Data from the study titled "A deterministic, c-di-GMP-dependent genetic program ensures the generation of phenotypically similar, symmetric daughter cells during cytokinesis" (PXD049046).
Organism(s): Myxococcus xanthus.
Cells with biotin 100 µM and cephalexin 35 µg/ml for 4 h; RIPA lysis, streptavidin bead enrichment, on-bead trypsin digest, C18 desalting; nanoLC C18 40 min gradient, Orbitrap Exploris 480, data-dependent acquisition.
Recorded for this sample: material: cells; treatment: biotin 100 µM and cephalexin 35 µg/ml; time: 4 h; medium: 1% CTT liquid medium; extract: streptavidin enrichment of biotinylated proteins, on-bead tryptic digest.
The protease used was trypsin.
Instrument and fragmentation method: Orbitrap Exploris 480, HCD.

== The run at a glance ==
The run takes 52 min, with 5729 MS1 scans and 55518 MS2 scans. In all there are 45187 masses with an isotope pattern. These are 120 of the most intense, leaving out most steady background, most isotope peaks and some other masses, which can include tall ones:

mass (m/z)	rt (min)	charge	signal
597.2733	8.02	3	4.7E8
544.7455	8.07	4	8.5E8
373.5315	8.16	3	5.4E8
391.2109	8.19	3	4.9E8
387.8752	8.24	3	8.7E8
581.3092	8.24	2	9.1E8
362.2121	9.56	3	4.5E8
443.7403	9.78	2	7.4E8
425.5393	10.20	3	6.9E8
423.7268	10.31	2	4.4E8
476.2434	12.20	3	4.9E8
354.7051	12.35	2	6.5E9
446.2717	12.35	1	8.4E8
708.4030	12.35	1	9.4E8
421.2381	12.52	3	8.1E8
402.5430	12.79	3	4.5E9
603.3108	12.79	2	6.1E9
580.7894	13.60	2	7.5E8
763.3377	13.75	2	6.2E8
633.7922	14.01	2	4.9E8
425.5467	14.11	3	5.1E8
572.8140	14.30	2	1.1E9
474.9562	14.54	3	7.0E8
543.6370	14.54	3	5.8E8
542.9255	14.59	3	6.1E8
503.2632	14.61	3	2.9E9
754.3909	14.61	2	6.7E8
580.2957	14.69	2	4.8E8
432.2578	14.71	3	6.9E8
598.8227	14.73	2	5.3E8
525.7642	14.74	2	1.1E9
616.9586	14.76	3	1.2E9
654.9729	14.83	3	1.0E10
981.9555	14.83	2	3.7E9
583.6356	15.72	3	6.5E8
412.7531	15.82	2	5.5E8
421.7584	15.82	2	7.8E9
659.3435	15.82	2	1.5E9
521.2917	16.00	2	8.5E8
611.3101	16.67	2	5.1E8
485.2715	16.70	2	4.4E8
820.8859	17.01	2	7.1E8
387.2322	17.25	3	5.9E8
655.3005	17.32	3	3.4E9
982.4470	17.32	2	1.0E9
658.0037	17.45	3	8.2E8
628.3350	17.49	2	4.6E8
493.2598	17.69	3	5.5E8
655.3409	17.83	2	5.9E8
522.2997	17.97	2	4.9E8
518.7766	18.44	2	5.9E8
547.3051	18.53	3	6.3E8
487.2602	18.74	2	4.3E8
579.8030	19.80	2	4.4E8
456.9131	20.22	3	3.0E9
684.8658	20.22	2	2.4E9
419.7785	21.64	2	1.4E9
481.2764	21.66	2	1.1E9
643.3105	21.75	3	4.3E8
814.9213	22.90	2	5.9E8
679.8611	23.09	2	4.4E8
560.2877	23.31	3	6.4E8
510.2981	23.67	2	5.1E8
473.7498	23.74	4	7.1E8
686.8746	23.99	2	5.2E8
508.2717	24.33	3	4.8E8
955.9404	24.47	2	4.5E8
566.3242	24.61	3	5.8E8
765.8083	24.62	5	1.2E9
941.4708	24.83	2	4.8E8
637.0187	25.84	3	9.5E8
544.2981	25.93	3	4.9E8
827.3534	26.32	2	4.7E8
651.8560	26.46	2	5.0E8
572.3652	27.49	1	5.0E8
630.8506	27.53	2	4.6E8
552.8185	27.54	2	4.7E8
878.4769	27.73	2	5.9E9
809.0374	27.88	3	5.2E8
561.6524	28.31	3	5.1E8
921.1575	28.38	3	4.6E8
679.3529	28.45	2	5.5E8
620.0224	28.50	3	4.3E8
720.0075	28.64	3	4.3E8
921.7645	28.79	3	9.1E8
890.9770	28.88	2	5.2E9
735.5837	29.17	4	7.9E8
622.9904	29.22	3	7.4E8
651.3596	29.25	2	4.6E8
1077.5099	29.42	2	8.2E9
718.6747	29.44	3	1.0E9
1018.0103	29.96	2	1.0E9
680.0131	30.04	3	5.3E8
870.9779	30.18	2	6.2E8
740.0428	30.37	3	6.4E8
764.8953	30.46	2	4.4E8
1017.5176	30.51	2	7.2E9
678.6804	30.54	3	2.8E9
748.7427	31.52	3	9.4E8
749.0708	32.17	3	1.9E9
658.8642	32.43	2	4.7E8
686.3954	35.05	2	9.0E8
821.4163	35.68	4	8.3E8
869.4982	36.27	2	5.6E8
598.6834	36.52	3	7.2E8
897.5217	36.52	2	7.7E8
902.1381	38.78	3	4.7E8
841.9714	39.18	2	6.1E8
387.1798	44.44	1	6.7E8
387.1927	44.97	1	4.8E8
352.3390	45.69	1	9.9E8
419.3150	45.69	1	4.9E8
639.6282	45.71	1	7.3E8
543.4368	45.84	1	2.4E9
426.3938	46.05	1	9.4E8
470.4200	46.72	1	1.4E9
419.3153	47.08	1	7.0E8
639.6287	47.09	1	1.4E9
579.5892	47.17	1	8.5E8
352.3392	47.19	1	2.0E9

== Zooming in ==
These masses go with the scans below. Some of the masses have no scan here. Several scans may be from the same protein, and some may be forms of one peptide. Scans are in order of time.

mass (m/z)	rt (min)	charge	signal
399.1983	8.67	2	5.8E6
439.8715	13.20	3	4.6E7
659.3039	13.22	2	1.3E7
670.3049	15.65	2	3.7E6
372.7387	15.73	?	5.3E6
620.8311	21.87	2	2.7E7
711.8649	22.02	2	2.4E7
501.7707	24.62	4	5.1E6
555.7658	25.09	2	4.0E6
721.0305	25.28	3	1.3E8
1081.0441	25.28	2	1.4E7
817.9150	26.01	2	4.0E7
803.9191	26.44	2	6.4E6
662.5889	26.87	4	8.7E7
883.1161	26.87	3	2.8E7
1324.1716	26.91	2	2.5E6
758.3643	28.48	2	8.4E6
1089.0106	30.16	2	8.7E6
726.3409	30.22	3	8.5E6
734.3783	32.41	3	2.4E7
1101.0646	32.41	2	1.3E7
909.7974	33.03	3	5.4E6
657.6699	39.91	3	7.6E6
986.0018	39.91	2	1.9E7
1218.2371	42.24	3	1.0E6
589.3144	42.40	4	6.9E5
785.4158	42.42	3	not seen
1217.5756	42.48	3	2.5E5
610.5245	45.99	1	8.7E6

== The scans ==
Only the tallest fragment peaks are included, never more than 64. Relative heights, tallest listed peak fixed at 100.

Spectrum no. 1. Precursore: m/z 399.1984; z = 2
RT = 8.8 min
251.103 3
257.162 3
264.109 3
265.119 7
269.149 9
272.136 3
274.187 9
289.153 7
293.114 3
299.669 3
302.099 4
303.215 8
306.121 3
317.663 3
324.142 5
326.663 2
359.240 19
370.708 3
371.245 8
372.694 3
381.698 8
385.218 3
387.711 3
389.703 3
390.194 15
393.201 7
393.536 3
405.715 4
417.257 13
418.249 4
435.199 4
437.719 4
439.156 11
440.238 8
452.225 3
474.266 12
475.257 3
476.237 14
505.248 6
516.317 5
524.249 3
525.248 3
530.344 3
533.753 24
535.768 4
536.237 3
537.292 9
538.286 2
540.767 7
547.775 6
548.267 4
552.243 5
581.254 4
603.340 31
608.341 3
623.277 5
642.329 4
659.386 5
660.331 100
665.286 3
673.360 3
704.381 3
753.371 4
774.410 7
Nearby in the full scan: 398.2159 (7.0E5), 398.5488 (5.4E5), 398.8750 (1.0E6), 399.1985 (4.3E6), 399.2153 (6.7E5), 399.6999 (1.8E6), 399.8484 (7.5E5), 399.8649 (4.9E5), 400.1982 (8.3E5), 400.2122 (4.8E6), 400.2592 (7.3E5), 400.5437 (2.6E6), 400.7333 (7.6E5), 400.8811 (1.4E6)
What each peak is:
359.240 → y3
474.266 → y4
660.331 → y6
439.156 → b4
552.243 → b5
623.277 → b6
306.121 → b3-H2O
524.249 → a5
390.194 → precursor-H2O²⁺
302.099 → internal GED
Likeliest peptide: HGEDLAR
Confidence in the match: 0.95
Probably mixed in: KYEDEINKR (3+, m/z 398.88): y2 303.215, y3 417.257, y4 530.344, b4 536.237, y5 659.386, y6 774.410

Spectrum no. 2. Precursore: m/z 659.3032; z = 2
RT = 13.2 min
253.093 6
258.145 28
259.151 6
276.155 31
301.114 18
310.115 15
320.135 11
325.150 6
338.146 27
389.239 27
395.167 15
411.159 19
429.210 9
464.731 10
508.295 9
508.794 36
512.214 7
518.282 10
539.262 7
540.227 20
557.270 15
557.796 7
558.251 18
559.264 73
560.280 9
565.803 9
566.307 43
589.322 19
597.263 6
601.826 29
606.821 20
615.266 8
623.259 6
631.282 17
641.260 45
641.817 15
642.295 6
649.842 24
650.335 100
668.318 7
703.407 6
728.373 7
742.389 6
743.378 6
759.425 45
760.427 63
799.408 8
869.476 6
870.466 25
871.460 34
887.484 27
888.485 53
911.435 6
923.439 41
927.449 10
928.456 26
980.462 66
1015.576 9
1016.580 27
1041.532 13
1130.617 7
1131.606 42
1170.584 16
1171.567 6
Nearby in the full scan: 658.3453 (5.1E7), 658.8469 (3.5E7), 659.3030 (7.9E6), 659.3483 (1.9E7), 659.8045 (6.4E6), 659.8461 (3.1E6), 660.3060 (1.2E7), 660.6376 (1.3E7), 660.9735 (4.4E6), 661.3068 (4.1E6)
What each peak is:
668.318 → y6
923.439 → y9
980.462 → y10
559.264 → y11²⁺
338.146 → b3
395.167 → b4
615.266 → y12-NH3²⁺
320.135 → b3-H2O
Likeliest peptide: AEHGPSASGMAFR
Confidence in the match: 0.90
Probably mixed in: NADKQGLAELEK (2+, m/z 658.34): y2 276.155, b3 301.114, y3 389.239, b4 429.210, y4 518.282, b5 557.270, y5 589.322, y7 759.425, y8 887.484, b9 927.449, y9 1015.576

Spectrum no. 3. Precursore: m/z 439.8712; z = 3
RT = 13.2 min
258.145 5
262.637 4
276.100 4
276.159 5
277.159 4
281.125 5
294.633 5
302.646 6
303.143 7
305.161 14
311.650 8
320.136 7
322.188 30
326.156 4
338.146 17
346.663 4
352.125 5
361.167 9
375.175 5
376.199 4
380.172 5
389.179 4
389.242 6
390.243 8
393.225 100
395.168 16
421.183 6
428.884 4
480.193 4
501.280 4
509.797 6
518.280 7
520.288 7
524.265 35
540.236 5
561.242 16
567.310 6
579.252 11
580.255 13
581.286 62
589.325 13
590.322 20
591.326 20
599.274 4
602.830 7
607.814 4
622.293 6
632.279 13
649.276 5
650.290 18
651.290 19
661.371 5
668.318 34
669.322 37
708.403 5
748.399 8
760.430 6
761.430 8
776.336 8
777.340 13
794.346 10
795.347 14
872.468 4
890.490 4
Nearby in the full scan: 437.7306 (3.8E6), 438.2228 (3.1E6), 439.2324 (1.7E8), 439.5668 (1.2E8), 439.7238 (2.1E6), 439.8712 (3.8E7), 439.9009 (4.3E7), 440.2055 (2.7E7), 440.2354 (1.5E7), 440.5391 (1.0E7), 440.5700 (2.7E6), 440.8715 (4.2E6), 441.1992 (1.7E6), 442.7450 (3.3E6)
The same neutral mass as scan 2, at another charge and at about the same time. Shared peaks include that scan's b3, b4 and y6.
What each peak is:
322.188 → y2
393.225 → y3
524.265 → y4
262.637 → y4²⁺
581.286 → y5
668.318 → y6
338.146 → b3
395.168 → b4
579.252 → b6
650.290 → b7
794.346 → b9
305.161 → y2-NH3
376.199 → y3-NH3
651.290 → y6-NH3
320.136 → b3-H2O
561.242 → b6-H2O
281.125 → b6-H2O²⁺
632.279 → b7-H2O
776.336 → b9-H2O
622.293 → a7
276.100 → internal SGM
421.183 → internal EHGP
Likeliest peptide: AEHGPSASGMAFR
Confidence in the match: 0.99

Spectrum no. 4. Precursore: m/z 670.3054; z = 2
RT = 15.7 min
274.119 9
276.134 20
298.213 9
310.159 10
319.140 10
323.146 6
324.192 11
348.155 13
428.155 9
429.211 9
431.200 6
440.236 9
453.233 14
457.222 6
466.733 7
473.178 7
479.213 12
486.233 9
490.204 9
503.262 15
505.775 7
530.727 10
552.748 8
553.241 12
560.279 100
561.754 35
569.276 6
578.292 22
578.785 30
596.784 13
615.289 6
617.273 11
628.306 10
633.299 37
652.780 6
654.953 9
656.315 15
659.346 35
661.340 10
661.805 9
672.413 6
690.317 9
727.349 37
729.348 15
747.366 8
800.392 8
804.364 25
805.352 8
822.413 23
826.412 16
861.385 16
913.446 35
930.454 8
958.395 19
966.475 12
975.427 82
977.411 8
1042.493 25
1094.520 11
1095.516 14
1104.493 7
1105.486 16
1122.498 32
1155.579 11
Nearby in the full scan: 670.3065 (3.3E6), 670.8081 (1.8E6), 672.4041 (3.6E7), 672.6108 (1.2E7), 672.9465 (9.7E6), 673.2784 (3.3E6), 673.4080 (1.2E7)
What each peak is:
429.211 → b4
486.233 → b5
633.299 → b6
690.317 → b7
804.364 → b8
861.385 → b9
431.200 → b9²⁺
975.427 → b10
1122.498 → b11
561.754 → b11²⁺
348.155 → y3-NH3
615.289 → b6-H2O
958.395 → b10-NH3
479.213 → b10-H2O²⁺
1104.493 → b11-H2O
1105.486 → b11-NH3
552.748 → b11-H2O²⁺
553.241 → b11-NH3²⁺
617.273 → b12-NH3²⁺
319.140 → internal FGN
Likeliest peptide: KGNEGFGNGNFQA
Confidence in the match: 0.99

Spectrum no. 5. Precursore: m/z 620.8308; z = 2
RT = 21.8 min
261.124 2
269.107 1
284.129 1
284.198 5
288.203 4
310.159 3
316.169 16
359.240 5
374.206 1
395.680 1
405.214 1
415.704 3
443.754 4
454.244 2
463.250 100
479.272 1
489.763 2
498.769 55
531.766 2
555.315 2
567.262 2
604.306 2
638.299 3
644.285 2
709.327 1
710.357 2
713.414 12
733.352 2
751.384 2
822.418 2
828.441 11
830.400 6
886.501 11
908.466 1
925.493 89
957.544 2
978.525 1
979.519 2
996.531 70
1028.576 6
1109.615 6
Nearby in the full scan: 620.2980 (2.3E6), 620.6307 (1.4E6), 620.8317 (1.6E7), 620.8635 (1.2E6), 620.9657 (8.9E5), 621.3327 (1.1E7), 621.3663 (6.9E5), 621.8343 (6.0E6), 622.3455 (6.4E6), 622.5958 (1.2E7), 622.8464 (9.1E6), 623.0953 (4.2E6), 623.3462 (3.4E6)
What each peak is:
288.203 → y2
359.240 → y3
713.414 → y4
828.441 → y5
925.493 → y6
463.250 → y6²⁺
996.531 → y7
498.769 → y7²⁺
1109.615 → y8
555.315 → y8²⁺
316.169 → b3
908.466 → y6-NH3
454.244 → y6-H2O²⁺
978.525 → y7-H2O
489.763 → y7-H2O²⁺
567.262 → internal PDK[+226.0776]
638.299 → internal APDK[+226.0776]
751.384 → internal PDK[+226.0776]AI
Likeliest peptide: MIAPDK[+226.0776]AIR
Confidence in the match: 0.90

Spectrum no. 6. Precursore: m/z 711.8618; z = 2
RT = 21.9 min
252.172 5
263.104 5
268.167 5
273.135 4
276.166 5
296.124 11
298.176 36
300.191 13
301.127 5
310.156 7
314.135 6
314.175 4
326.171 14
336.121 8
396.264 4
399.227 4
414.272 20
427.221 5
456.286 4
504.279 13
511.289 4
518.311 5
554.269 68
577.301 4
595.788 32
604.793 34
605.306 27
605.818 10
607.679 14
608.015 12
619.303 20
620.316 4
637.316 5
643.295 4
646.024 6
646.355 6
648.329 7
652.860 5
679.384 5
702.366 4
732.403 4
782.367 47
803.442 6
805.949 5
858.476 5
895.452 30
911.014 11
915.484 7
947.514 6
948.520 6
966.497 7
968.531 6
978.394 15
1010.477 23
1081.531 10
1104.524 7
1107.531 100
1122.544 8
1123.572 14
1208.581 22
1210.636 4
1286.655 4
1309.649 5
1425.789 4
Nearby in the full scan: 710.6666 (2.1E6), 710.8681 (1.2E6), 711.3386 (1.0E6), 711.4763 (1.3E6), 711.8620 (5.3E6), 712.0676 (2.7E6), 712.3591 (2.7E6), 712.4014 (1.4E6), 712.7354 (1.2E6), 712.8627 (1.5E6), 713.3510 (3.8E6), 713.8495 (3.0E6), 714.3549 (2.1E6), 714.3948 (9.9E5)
What each peak is:
504.279 → y4
619.303 → y5
782.367 → y6
895.452 → y7
1010.477 → y8
1107.531 → y9
554.269 → y9²⁺
1208.581 → y10
604.793 → y10²⁺
595.788 → y10-H2O²⁺
298.176 → b3-H2O
296.124 → internal TPD-H2O
314.135 → internal TPD
326.171 → internal PDI
427.221 → internal TPDI
Likeliest peptide: LTTPDIYDTVER
Confidence in the match: 0.99

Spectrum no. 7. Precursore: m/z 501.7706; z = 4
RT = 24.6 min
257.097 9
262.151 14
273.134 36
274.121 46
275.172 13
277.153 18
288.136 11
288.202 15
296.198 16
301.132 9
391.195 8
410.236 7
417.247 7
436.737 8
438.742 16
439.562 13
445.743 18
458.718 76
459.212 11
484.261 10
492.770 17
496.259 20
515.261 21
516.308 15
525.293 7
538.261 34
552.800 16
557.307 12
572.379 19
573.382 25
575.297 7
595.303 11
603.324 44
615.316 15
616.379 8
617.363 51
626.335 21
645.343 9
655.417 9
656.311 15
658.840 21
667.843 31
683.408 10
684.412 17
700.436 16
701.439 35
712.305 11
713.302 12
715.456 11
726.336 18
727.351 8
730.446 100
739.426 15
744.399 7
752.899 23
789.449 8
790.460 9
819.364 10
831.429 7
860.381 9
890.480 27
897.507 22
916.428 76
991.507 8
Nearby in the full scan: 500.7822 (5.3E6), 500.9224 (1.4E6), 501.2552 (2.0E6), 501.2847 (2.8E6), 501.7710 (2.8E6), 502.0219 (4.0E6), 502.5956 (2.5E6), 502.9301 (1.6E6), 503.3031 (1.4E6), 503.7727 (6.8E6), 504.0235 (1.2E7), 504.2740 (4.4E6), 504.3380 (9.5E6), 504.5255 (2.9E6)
What each peak is:
525.293 → y4
626.335 → y5
739.426 → y6
438.742 → y7²⁺
991.507 → y8
496.259 → y8²⁺
552.800 → y9²⁺
603.324 → y10²⁺
667.843 → y11²⁺
752.899 → y13²⁺
557.307 → b6
658.840 → y11-H2O²⁺
Likeliest peptide: AKNSVGLETLDHLTHNVR
Confidence in the match: 0.99

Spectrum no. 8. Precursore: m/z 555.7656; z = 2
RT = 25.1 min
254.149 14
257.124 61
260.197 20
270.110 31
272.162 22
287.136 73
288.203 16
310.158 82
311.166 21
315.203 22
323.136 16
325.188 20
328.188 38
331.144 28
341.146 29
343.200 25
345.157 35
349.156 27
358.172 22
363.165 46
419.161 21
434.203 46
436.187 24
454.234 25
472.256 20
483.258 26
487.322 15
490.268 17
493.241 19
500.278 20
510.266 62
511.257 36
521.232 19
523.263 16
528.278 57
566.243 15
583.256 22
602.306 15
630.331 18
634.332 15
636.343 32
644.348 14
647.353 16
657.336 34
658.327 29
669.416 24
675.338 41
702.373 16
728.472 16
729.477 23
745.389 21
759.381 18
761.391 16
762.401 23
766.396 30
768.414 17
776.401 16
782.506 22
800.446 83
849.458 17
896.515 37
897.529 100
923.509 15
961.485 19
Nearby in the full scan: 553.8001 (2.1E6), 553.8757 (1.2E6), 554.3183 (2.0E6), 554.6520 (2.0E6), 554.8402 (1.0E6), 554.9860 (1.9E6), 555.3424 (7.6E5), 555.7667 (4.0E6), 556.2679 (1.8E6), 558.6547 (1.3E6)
What each peak is:
349.156 → y3
436.187 → y4
583.256 → y5
257.124 → b3
358.172 → b4
528.278 → b6
675.338 → b7
961.485 → b10
331.144 → y3-H2O
419.161 → y4-NH3
341.146 → b4-NH3
510.266 → b6-H2O
511.257 → b6-NH3
657.336 → b7-H2O
658.327 → b7-NH3
647.353 → a7
254.149 → internal TGL-H2O
272.162 → internal TGL
287.136 → internal SQA
343.200 → internal ATGL
345.157 → internal FSQ-H2O
363.165 → internal FSQ
434.203 → internal FSQA
Likeliest peptide: GQATGLFSQAM
Confidence in the match: 0.98

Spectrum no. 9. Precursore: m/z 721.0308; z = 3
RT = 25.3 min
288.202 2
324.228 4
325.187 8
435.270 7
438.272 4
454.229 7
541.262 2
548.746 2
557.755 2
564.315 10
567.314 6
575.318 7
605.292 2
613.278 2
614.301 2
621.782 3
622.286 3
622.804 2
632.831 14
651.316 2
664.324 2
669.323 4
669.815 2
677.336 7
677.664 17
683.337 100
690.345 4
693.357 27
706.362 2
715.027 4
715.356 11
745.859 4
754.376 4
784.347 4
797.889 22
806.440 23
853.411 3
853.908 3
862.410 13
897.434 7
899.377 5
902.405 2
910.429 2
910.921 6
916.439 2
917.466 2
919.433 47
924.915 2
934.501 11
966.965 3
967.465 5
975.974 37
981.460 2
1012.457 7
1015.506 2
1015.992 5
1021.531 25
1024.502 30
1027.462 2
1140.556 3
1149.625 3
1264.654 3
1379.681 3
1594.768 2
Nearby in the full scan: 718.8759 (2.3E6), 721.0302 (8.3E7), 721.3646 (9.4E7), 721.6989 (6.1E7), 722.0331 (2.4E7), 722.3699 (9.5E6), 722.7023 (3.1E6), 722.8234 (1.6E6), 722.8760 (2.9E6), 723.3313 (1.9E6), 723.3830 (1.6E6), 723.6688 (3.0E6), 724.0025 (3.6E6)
What each peak is:
288.202 → y2
435.270 → y3
564.315 → y4
693.357 → y5
806.440 → y6
934.501 → y7
1021.531 → y8
1149.625 → y9
575.318 → y9²⁺
1264.654 → y10
632.831 → y10²⁺
1379.681 → y11
690.345 → y11²⁺
754.376 → y12²⁺
1594.768 → y13
797.889 → y13²⁺
862.410 → y14²⁺
919.433 → y15²⁺
975.974 → y16²⁺
1024.502 → y17²⁺
683.337 → y17³⁺
324.228 → b3
438.272 → b4
567.314 → b5
897.434 → b8
1012.457 → b9
1140.556 → b10
614.301 → b11²⁺
917.466 → y7-NH3
745.859 → y12-NH3²⁺
853.411 → y14-H2O²⁺
910.429 → y15-H2O²⁺
910.921 → y15-NH3²⁺
966.965 → y16-H2O²⁺
967.465 → y16-NH3²⁺
1015.992 → y17-NH3²⁺
605.292 → b11-H2O²⁺
669.323 → b12-H2O²⁺
669.815 → b12-NH3²⁺
715.027 → precursor-H2O³⁺
715.356 → precursor-NH3³⁺
325.187 → internal PLN
454.229 → internal PLNE
541.262 → internal PLNES
853.908 → y14-H2O²⁺+i
Likeliest peptide: IPLNESQDDKSQIEEFIR
Confidence in the match: 0.99

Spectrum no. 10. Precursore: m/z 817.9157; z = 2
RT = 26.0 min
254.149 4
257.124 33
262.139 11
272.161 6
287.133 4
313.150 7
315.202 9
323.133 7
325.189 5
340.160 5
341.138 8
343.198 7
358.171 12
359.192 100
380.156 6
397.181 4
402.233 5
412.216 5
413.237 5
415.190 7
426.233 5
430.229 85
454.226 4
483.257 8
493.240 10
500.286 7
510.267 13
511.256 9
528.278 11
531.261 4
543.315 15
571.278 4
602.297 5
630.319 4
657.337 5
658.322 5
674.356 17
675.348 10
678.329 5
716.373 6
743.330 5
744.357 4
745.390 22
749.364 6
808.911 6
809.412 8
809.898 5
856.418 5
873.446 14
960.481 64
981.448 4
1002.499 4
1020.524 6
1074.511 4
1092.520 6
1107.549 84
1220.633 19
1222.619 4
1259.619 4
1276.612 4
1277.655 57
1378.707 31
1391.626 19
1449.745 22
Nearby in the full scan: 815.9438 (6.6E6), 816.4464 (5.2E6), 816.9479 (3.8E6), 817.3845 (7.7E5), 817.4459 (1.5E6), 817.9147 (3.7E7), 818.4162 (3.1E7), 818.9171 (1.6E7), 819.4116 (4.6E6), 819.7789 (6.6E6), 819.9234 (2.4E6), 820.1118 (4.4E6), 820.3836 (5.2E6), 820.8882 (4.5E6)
Against scan 8, this peptide measures about 524.30 Da heavier. Shared peaks include that scan's b3, b4, b6 and b7. Shifted by that mass: scan 8's y3 to 873.446 (y8 here), y4 to 960.481 (y9 here), y5 to 1107.549 (y10 here).
What each peak is:
262.139 → y2
359.192 → y3
430.229 → y4
543.315 → y5
674.356 → y6
745.390 → y7
873.446 → y8
960.481 → y9
1107.549 → y10
1220.633 → y11
1277.655 → y12
1378.707 → y13
1449.745 → y14
257.124 → b3
358.171 → b4
415.190 → b5
528.278 → b6
675.348 → b7
1092.520 → b11
412.216 → y4-H2O
856.418 → y8-NH3
630.319 → y12-H2O²⁺
716.373 → y14-H2O²⁺
340.160 → b4-H2O
397.181 → b5-H2O
510.267 → b6-H2O
511.256 → b6-NH3
657.337 → b7-H2O
658.322 → b7-NH3
1074.511 → b11-H2O
1259.619 → b13-NH3
500.286 → a6
808.911 → precursor-H2O²⁺
254.149 → internal TGL-H2O
272.161 → internal TGL
287.133 → internal SQA
343.198 → internal ATGL
809.412 → precursor-H2O²⁺+i
Likeliest peptide: GQATGLFSQAMIAPDK
Confidence in the match: 0.99

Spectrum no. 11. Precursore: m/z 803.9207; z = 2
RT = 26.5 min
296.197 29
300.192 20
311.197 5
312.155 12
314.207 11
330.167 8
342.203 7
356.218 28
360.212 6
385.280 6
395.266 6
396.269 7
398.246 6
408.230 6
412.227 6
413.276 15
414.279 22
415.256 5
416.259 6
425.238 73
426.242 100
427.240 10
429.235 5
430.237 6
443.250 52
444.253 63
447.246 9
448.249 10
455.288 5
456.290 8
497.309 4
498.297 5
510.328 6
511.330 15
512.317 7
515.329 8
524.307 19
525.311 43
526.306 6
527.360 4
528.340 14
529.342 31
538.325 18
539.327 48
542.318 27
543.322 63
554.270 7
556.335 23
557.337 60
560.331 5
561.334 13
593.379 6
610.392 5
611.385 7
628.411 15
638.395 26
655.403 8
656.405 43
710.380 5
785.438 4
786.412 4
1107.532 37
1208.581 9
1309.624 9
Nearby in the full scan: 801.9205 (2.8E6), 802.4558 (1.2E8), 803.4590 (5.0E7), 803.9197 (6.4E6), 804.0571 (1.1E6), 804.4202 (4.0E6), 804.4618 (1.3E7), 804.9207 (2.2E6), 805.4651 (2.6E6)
Against scan 6, this peptide measures about 184.12 Da heavier. Shared peaks include scan 6's y9, y9²⁺ and y10.
What each peak is:
1107.532 → y9
554.270 → y9²⁺
1208.581 → y10
1309.624 → y11
Likeliest peptide: LALTTPDIYDTVER
Confidence in the match: 0.55

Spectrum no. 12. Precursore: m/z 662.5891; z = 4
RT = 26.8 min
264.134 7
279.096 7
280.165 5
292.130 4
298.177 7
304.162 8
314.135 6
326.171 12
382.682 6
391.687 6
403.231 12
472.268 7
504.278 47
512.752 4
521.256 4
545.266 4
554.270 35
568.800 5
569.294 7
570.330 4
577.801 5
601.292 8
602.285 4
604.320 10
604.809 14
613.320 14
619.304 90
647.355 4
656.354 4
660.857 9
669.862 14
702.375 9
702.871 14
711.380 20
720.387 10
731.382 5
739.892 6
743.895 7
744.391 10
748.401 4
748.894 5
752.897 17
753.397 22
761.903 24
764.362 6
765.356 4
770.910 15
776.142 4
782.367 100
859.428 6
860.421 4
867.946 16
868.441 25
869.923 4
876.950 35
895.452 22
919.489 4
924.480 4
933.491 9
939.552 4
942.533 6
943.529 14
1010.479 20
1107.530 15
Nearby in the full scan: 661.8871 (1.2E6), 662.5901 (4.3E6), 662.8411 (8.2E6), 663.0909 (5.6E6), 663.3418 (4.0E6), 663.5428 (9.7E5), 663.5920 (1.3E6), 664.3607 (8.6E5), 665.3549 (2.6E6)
Relative to scan 6, this peptide measures about 1224.62 Da heavier. Shared peaks include scan 6's y4, y5, y6, y7, y8, y9 and y9²⁺.
What each peak is:
304.162 → y2
403.231 → y3
504.278 → y4
619.304 → y5
782.367 → y6
391.687 → y6²⁺
895.452 → y7
1010.479 → y8
1107.530 → y9
554.270 → y9²⁺
292.130 → b2
521.256 → b9²⁺
577.801 → b10²⁺
613.320 → b11²⁺
669.862 → b12²⁺
720.387 → b13²⁺
770.910 → b14²⁺
876.950 → b16²⁺
933.491 → b17²⁺
601.292 → y5-H2O
764.362 → y6-H2O
382.682 → y6-H2O²⁺
545.266 → y9-H2O²⁺
568.800 → b10-H2O²⁺
604.320 → b11-H2O²⁺
604.809 → b11-NH3²⁺
660.857 → b12-H2O²⁺
711.380 → b13-H2O²⁺
761.903 → b14-H2O²⁺
867.946 → b16-H2O²⁺
868.441 → b16-NH3²⁺
924.480 → b17-H2O²⁺
264.134 → a2
279.096 → internal YD
314.135 → internal TPD
326.171 → internal PDI
Likeliest peptide: QYKGEGIQHLALTTPDIYDTVER
Confidence in the match: 0.99

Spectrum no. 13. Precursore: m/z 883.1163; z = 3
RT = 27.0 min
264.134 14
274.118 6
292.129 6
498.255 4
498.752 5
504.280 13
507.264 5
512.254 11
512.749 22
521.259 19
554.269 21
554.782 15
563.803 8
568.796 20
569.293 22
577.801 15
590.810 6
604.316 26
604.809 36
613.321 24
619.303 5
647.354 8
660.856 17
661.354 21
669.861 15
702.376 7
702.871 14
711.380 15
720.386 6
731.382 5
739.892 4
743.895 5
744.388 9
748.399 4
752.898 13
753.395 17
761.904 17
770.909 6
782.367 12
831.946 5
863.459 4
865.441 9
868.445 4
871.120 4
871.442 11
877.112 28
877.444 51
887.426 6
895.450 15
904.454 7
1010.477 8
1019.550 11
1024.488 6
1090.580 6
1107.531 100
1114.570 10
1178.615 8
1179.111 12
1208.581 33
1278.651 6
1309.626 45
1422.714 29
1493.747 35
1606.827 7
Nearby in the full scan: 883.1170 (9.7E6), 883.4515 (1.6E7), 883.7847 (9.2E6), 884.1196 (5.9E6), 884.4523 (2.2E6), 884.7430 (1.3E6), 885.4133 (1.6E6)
The same neutral mass as scan 12, in a different charge state and at about the same time. Shared peaks include that scan's b14²⁺, y4, y5, y6, y7, y8, y9 and y9²⁺.
What each peak is:
504.280 → y4
619.303 → y5
782.367 → y6
895.450 → y7
1010.477 → y8
1107.531 → y9
554.269 → y9²⁺
1208.581 → y10
1309.626 → y11
1422.714 → y12
1493.747 → y13
1606.827 → y14
1114.570 → y20²⁺
1178.615 → y21²⁺
292.129 → b2
904.454 → b8
521.259 → b9²⁺
577.801 → b10²⁺
613.321 → b11²⁺
669.861 → b12²⁺
720.386 → b13²⁺
770.909 → b14²⁺
274.118 → b2-H2O
887.426 → b8-NH3
1024.488 → b9-NH3
512.254 → b9-H2O²⁺
512.749 → b9-NH3²⁺
568.796 → b10-H2O²⁺
569.293 → b10-NH3²⁺
604.316 → b11-H2O²⁺
604.809 → b11-NH3²⁺
660.856 → b12-H2O²⁺
661.354 → b12-NH3²⁺
711.380 → b13-H2O²⁺
761.904 → b14-H2O²⁺
868.445 → b16-NH3²⁺
264.134 → a2
877.112 → precursor-H2O³⁺
877.444 → precursor-NH3³⁺
1179.111 → y21²⁺+i
Likeliest peptide: QYKGEGIQHLALTTPDIYDTVER
Confidence in the match: 0.99

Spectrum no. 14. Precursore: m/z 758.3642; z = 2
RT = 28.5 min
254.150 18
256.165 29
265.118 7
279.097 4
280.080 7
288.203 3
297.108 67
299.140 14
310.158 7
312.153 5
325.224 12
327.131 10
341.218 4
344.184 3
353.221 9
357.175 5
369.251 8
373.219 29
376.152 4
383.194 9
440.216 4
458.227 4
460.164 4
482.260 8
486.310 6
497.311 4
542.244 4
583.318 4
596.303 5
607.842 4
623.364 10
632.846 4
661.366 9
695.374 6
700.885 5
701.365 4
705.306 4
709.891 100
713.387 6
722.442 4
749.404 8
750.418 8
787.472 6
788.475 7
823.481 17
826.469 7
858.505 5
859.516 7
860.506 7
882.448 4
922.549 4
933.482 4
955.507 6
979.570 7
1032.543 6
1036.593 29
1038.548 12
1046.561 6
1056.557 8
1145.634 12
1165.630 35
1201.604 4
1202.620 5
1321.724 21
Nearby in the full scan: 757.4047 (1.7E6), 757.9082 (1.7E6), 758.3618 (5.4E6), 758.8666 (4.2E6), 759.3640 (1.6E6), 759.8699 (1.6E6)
What each peak is:
297.108 → y2
460.164 → y3
256.165 → b3
369.251 → b4
497.311 → b5
713.387 → b7
826.469 → b8
955.507 → b9
1056.557 → b10
279.097 → y2-H2O
695.374 → b7-H2O
1038.548 → b10-H2O
1201.604 → b11-H2O
341.218 → internal VLQ
344.184 → internal TLE
357.175 → internal LQD
458.227 → internal LQDT
Likeliest peptide: GVVLQDTLETYYD
Confidence in the match: 0.99

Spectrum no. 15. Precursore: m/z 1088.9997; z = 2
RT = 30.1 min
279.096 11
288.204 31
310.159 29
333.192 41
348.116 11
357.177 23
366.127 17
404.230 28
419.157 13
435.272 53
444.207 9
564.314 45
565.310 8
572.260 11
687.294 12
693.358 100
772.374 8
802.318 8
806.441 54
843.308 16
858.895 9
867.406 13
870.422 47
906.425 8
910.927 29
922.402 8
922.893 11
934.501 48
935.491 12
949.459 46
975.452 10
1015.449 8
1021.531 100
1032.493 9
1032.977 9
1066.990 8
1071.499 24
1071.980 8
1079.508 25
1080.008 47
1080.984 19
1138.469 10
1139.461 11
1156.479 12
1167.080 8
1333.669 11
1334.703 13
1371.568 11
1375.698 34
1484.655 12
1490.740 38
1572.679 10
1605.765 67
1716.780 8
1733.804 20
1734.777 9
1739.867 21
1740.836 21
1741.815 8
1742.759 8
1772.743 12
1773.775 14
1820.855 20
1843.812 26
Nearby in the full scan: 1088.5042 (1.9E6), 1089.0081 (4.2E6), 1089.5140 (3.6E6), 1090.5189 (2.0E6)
Against scan 9, this peptide measures about 15.91 Da heavier. The peaks in common include that scan's y2, y3, y4, y5, y6, y7 and y8. Moved by the same mass: scan 9's b10 to 1156.479 (b8 here).
What each peak is:
288.204 → y2
435.272 → y3
564.314 → y4
693.358 → y5
806.441 → y6
934.501 → y7
1021.531 → y8
1375.698 → y9
1490.740 → y10
1605.765 → y11
1733.804 → y12
867.406 → y12²⁺
1820.855 → y13
910.927 → y13²⁺
975.452 → y14²⁺
357.177 → b3
444.207 → b4
572.260 → b5
687.294 → b6
802.318 → b7
1156.479 → b8
1371.568 → b10
1484.655 → b11
1742.759 → b13
1716.780 → y12-NH3
858.895 → y12-NH3²⁺
1138.469 → b8-H2O
1139.461 → b8-NH3
1080.008 → precursor-H2O²⁺
Likeliest peptide: LNESQDDK[+226.0776]SQIEEFIR
Confidence in the match: 0.90

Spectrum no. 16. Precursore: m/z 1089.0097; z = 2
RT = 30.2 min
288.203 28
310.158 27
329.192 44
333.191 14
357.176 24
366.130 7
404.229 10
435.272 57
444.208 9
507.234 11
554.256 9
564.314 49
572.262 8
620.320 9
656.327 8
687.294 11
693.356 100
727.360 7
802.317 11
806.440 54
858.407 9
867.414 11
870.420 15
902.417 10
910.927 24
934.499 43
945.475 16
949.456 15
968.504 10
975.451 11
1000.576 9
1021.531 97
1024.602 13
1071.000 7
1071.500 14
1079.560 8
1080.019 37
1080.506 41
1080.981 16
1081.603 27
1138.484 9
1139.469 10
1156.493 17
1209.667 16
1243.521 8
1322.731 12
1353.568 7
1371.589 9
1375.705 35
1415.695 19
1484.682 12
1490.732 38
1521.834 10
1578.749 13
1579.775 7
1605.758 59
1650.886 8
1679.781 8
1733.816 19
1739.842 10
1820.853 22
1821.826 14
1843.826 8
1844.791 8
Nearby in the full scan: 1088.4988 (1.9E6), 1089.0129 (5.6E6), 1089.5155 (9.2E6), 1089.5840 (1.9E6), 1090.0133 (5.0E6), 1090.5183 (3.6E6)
The same precursor as scan 15 and at about the same time. The peaks in common include scan 15's y9, y10, y11, y12, y12²⁺, y13, y13²⁺ and y14²⁺.
What each peak is:
288.203 → y2
435.272 → y3
564.314 → y4
693.356 → y5
806.440 → y6
934.499 → y7
1021.531 → y8
1375.705 → y9
1490.732 → y10
1605.758 → y11
1733.816 → y12
867.414 → y12²⁺
1820.853 → y13
910.927 → y13²⁺
975.451 → y14²⁺
357.176 → b3
444.208 → b4
572.262 → b5
687.294 → b6
802.317 → b7
1156.493 → b8
1243.521 → b9
1371.589 → b10
1484.682 → b11
858.407 → y12-H2O²⁺
902.417 → y13-NH3²⁺
554.256 → b5-H2O
1138.484 → b8-H2O
1139.469 → b8-NH3
1353.568 → b10-H2O
1080.506 → precursor-NH3²⁺
Likeliest peptide: LNESQDDK[+226.0776]SQIEEFIR
Confidence in the match: 0.90

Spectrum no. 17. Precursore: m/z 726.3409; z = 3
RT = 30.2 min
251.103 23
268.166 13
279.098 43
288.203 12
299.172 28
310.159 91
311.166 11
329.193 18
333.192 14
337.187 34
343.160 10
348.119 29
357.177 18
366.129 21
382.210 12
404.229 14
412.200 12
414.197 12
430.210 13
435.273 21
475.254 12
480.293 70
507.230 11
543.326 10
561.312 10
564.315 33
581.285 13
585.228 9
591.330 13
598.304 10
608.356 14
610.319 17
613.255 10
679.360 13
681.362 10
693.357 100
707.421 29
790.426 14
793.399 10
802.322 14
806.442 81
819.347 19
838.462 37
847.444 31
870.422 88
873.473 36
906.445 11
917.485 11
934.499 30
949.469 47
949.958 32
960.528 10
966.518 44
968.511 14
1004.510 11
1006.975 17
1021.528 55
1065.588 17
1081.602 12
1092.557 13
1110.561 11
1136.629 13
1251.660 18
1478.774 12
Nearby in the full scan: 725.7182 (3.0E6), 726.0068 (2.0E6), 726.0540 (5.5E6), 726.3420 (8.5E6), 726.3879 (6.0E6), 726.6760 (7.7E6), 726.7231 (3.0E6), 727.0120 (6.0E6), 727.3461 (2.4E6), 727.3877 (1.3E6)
The same neutral mass as scan 16, in a different charge state and at about the same time. The peaks in common include scan 16's b7, y2, y3, y4, y5, y6, y7 and y8.
What each peak is:
288.203 → y2
435.273 → y3
564.315 → y4
693.357 → y5
806.442 → y6
934.499 → y7
1021.528 → y8
357.177 → b3
802.322 → b7
1004.510 → y8-NH3
613.255 → b9-H2O²⁺
Likeliest peptide: LNESQDDK[+226.0776]SQIEEFIR
Confidence in the match: 0.90

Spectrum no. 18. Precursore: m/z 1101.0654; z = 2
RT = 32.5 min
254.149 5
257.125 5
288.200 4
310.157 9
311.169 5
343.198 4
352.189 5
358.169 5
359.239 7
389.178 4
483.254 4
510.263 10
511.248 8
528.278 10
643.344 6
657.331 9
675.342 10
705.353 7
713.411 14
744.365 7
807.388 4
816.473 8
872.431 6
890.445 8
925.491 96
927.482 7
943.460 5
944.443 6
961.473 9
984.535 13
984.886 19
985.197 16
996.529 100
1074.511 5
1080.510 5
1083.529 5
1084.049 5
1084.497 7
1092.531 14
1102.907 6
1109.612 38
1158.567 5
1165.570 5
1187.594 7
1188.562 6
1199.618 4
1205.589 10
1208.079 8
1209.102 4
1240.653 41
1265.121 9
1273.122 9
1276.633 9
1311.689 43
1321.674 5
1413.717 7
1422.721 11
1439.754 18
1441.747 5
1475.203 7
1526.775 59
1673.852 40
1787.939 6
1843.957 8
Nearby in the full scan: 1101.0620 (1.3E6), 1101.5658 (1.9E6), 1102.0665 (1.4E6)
Relative to scan 5, this peptide measures about 960.47 Da heavier. Recurring here: that scan's y2, y3, y4, y6, y7 and y8. Moved by the same mass: scan 5's b3 to 1276.633 (b13 here).
What each peak is:
288.200 → y2
359.239 → y3
713.411 → y4
925.491 → y6
996.529 → y7
1109.612 → y8
1240.653 → y9
1311.689 → y10
1439.754 → y11
1526.775 → y12
1673.852 → y13
1843.957 → y15
257.125 → b3
358.169 → b4
528.278 → b6
675.342 → b7
890.445 → b9
961.473 → b10
1205.589 → b12
1276.633 → b13
1422.721 → y11-NH3
510.263 → b6-H2O
511.248 → b6-NH3
657.331 → b7-H2O
744.365 → b8-H2O
872.431 → b9-H2O
943.460 → b10-H2O
944.443 → b10-NH3
1074.511 → b11-H2O
1187.594 → b12-H2O
1188.562 → b12-NH3
343.198 → internal ATGL
Likeliest peptide: GQATGLFSQAMIAPDK[+226.0776]AIR
Confidence in the match: 0.90

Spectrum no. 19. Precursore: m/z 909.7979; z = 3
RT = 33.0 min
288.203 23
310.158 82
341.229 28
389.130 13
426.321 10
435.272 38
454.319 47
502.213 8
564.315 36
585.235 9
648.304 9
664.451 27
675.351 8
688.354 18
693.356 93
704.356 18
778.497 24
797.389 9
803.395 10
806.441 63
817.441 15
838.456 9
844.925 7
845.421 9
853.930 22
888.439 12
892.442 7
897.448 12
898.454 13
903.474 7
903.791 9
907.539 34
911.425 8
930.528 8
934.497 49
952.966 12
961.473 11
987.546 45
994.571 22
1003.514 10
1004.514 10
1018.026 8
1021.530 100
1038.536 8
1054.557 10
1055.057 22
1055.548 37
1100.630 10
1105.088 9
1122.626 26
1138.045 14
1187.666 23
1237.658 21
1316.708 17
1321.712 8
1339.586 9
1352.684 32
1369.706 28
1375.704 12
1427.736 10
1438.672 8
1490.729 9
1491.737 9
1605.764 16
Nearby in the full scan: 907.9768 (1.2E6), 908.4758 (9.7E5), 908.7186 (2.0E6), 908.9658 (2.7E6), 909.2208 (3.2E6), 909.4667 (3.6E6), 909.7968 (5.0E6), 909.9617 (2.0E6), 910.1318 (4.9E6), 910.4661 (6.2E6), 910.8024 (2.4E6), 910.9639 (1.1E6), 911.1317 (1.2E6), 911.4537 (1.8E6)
Compared with scan 16, the neutral mass is about 550.37 Da heavier. Recurring here: scan 16's y4, y5, y6, y7, y8, y9, y10 and y11. Shifted by that mass: that scan's b3 to 907.539 (b8 here), b4 to 994.571 (b9 here), b5 to 1122.626 (b10 here), b6 to 1237.658 (b11 here), b7 to 1352.684 (b12 here).
What each peak is:
288.203 → y2
435.272 → y3
564.315 → y4
693.356 → y5
806.441 → y6
934.497 → y7
1021.530 → y8
1375.704 → y9
688.354 → y9²⁺
1490.729 → y10
1605.764 → y11
341.229 → b3
454.319 → b4
664.451 → b6
778.497 → b7
907.539 → b8
994.571 → b9
1122.626 → b10
1237.658 → b11
1352.684 → b12
853.930 → b13²⁺
897.448 → b14²⁺
961.473 → b15²⁺
1018.026 → b16²⁺
675.351 → y5-H2O
1003.514 → y8-H2O
1004.514 → y8-NH3
844.925 → b13-H2O²⁺
845.421 → b13-NH3²⁺
888.439 → b14-H2O²⁺
952.966 → b15-NH3²⁺
1138.045 → b18-H2O²⁺
426.321 → a4
903.791 → precursor-H2O³⁺
585.235 → internal DDK[+226.0776]
1491.737 → y10+i
Likeliest peptide: AIRIPLNESQDDK[+226.0776]SQIEEFIR
Confidence in the match: 0.90

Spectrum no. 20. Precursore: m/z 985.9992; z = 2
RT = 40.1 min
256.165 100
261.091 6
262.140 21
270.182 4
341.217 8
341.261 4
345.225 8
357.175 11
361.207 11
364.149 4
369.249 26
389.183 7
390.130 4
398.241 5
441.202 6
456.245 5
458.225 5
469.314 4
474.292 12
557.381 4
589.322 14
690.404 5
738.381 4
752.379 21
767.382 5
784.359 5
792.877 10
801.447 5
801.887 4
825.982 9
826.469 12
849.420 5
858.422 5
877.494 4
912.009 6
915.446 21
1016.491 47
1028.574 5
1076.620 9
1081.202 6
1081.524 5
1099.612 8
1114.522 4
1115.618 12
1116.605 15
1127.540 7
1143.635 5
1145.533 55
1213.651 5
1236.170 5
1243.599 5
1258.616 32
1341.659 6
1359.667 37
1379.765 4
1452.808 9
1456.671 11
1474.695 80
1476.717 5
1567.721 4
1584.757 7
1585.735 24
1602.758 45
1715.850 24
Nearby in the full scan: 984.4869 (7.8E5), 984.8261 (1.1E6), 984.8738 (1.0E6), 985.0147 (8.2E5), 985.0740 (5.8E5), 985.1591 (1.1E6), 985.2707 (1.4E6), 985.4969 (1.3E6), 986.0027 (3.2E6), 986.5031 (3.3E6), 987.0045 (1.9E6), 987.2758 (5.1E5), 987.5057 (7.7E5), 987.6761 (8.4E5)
Against scan 14, this peptide measures about 455.27 Da heavier. Shared peaks include scan 14's b3, b4 and b8. Moved by the same mass: that scan's y2 to 752.379 (y6 here), y3 to 915.446 (y7 here).
What each peak is:
262.140 → y2
361.207 → y3
474.292 → y4
589.322 → y5
752.379 → y6
915.446 → y7
1016.491 → y8
1145.533 → y9
1258.616 → y10
1359.667 → y11
1474.695 → y12
1602.758 → y13
801.887 → y13²⁺
1715.850 → y14
858.422 → y14²⁺
256.165 → b3
369.249 → b4
826.469 → b8
1127.540 → y9-H2O
1341.659 → y11-H2O
1456.671 → y12-H2O
1584.757 → y13-H2O
1585.735 → y13-NH3
792.877 → y13-H2O²⁺
849.420 → y14-H2O²⁺
341.217 → internal VLQ
357.175 → internal LQD
456.245 → internal VLQD
458.225 → internal LQDT
Likeliest peptide: GVVLQDTLETYYDLVDK
Confidence in the match: 0.99
Probably mixed in: AYEAAGASAISVLTDGPDFGGSLEDLVAVR (3+, m/z 984.49): y3 345.225, b3 364.149, y5 557.381, y7 801.447

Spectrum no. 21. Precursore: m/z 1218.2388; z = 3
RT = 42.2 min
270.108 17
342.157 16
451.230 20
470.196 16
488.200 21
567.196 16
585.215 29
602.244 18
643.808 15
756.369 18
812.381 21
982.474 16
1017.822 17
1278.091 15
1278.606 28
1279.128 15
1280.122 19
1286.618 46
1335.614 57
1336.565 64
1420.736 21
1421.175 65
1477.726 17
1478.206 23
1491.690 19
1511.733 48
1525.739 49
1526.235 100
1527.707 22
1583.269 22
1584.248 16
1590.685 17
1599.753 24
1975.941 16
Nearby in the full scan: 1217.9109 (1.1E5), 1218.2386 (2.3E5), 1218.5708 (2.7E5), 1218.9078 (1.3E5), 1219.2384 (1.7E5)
What each peak is:
451.230 → y3
1286.618 → y10
643.808 → y10²⁺
1511.733 → y12
756.369 → y12²⁺
1975.941 → y16
1278.091 → y21²⁺
1335.614 → y22²⁺
1525.739 → y26²⁺
488.200 → b5
602.244 → b6
812.381 → b8
982.474 → b10
270.108 → b3-H2O
470.196 → b5-H2O
585.215 → b6-NH3
1526.235 → y26²⁺+i
Likeliest peptide: ADTAENPLGLN[+0.9840]GFEFVEFTSPQPEVMEHLFER picked at isotope +1
Confidence in the match: 0.90

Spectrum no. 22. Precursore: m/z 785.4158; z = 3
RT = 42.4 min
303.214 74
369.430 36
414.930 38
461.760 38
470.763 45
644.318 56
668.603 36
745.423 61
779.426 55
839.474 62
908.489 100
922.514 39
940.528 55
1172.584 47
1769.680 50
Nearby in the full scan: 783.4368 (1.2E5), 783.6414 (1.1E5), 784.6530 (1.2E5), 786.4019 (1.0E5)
What each peak is:
303.214 → y2
745.423 → y6
908.489 → y7
1172.584 → y9
839.474 → b8
940.528 → b9
470.763 → b9²⁺
922.514 → b9-H2O
461.760 → b9-H2O²⁺
779.426 → precursor-H2O³⁺
Likeliest peptide: ARGVVLQDTLETYYDLVDKR
Confidence in the match: 0.90

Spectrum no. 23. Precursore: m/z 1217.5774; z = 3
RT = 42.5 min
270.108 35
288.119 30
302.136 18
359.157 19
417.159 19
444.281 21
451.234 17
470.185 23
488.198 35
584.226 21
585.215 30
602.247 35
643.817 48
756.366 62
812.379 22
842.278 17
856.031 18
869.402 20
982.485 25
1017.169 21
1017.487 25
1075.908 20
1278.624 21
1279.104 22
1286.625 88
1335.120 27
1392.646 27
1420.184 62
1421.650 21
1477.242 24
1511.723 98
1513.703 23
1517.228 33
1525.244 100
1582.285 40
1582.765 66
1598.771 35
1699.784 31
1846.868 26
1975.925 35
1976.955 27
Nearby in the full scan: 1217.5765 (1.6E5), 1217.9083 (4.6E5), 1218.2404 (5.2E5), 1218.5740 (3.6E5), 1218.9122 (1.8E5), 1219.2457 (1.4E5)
What each peak is:
451.234 → y3
1286.625 → y10
643.817 → y10²⁺
1511.723 → y12
756.366 → y12²⁺
1598.771 → y13
1699.784 → y14
1846.868 → y15
1975.925 → y16
1335.120 → y22²⁺
1420.184 → y24²⁺
1525.244 → y26²⁺
1582.285 → y27²⁺
288.119 → b3
359.157 → b4
488.198 → b5
602.247 → b6
812.379 → b8
869.402 → b9
982.485 → b10
270.108 → b3-H2O
470.185 → b5-H2O
584.226 → b6-H2O
585.215 → b6-NH3
302.136 → internal TAE
417.159 → internal DTAE
Likeliest peptide: ADTAENPLGLNGFEFVEFTSPQPEVMEHLFER
Confidence in the match: 0.90

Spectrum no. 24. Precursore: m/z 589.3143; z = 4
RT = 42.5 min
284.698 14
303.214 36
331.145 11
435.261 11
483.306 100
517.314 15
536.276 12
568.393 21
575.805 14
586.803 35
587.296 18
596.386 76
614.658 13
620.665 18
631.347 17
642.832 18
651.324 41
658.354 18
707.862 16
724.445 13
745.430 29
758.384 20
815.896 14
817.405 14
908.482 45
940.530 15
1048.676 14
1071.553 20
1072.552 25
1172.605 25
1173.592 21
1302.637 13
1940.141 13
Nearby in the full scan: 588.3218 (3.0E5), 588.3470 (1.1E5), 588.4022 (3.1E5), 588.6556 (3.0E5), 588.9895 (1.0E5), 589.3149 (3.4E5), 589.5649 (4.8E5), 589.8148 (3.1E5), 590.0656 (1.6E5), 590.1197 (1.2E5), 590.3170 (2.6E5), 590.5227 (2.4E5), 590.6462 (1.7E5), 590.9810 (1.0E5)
The same neutral mass as scan 22, at another charge and at about the same time. Recurring here: that scan's b9, y2, y6, y7 and y9.
What each peak is:
303.214 → y2
517.314 → y4
745.430 → y6
908.482 → y7
1071.553 → y8
536.276 → y8²⁺
1172.605 → y9
586.803 → y9²⁺
651.324 → y10²⁺
707.862 → y11²⁺
758.384 → y12²⁺
815.896 → y13²⁺
483.306 → b5
596.386 → b6
724.445 → b7
940.530 → b9
568.393 → a6
1072.552 → y8+i
Likeliest peptide: ARGVVLQDTLETYYDLVDKR
Confidence in the match: 0.99

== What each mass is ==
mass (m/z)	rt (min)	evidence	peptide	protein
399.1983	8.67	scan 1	HGEDLAR	hppD
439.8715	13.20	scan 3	AEHGPSASGMAFR	hppD
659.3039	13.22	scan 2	AEHGPSASGMAFR	hppD
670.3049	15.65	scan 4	KGNEGFGNGNFQA	hppD
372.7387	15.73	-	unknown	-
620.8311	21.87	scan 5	MIAPDK[+226.0776]AIR	hppD
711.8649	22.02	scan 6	LTTPDIYDTVER	hppD
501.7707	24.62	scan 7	AKNSVGLETLDHLTHNVR	hppD
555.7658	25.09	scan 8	GQATGLFSQAM	hppD
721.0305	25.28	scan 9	IPLNESQDDKSQIEEFIR	hppD
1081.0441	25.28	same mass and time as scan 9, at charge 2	IPLNESQDDKSQIEEFIR	hppD
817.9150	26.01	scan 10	GQATGLFSQAMIAPDK	hppD
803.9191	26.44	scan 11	LALTTPDIYDTVER (uncertain)	hppD, if the peptide is right
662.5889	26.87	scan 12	QYKGEGIQHLALTTPDIYDTVER	hppD
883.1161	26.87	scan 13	QYKGEGIQHLALTTPDIYDTVER	hppD
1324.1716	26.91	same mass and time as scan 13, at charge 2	QYKGEGIQHLALTTPDIYDTVER	hppD
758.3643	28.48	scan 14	GVVLQDTLETYYD	hppD
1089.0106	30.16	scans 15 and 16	LNESQDDK[+226.0776]SQIEEFIR	hppD
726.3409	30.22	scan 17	LNESQDDK[+226.0776]SQIEEFIR	hppD
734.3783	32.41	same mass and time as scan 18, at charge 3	GQATGLFSQAMIAPDK[+226.0776]AIR	hppD
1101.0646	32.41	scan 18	GQATGLFSQAMIAPDK[+226.0776]AIR	hppD
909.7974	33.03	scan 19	AIRIPLNESQDDK[+226.0776]SQIEEFIR	hppD
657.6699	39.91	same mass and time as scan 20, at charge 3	GVVLQDTLETYYDLVDK	hppD
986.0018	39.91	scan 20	GVVLQDTLETYYDLVDK	hppD
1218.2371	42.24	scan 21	ADTAENPLGLN[+0.9840]GFEFVEFTSPQPEVMEHLFER picked at isotope +1	hppD
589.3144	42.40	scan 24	ARGVVLQDTLETYYDLVDKR	hppD
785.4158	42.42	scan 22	ARGVVLQDTLETYYDLVDKR	hppD
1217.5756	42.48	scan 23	ADTAENPLGLNGFEFVEFTSPQPEVMEHLFER	hppD
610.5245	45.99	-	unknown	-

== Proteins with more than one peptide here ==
- Scans 1, 2, 3, 4, 5, 6, 7, 8, 9, 10, 12, 13, 14, 15, 16, 17, 18, 19, 20, 21, 22, 23 and 24: 17 peptides of 4-hydroxyphenylpyruvate dioxygenase (hppD, Q1D8M0). These scans cover residues 2-33, 72-84, 152-169, 196-255, 258-277, 281-287 and 324-336 of its 354 residues. Scan 11 may belong here too.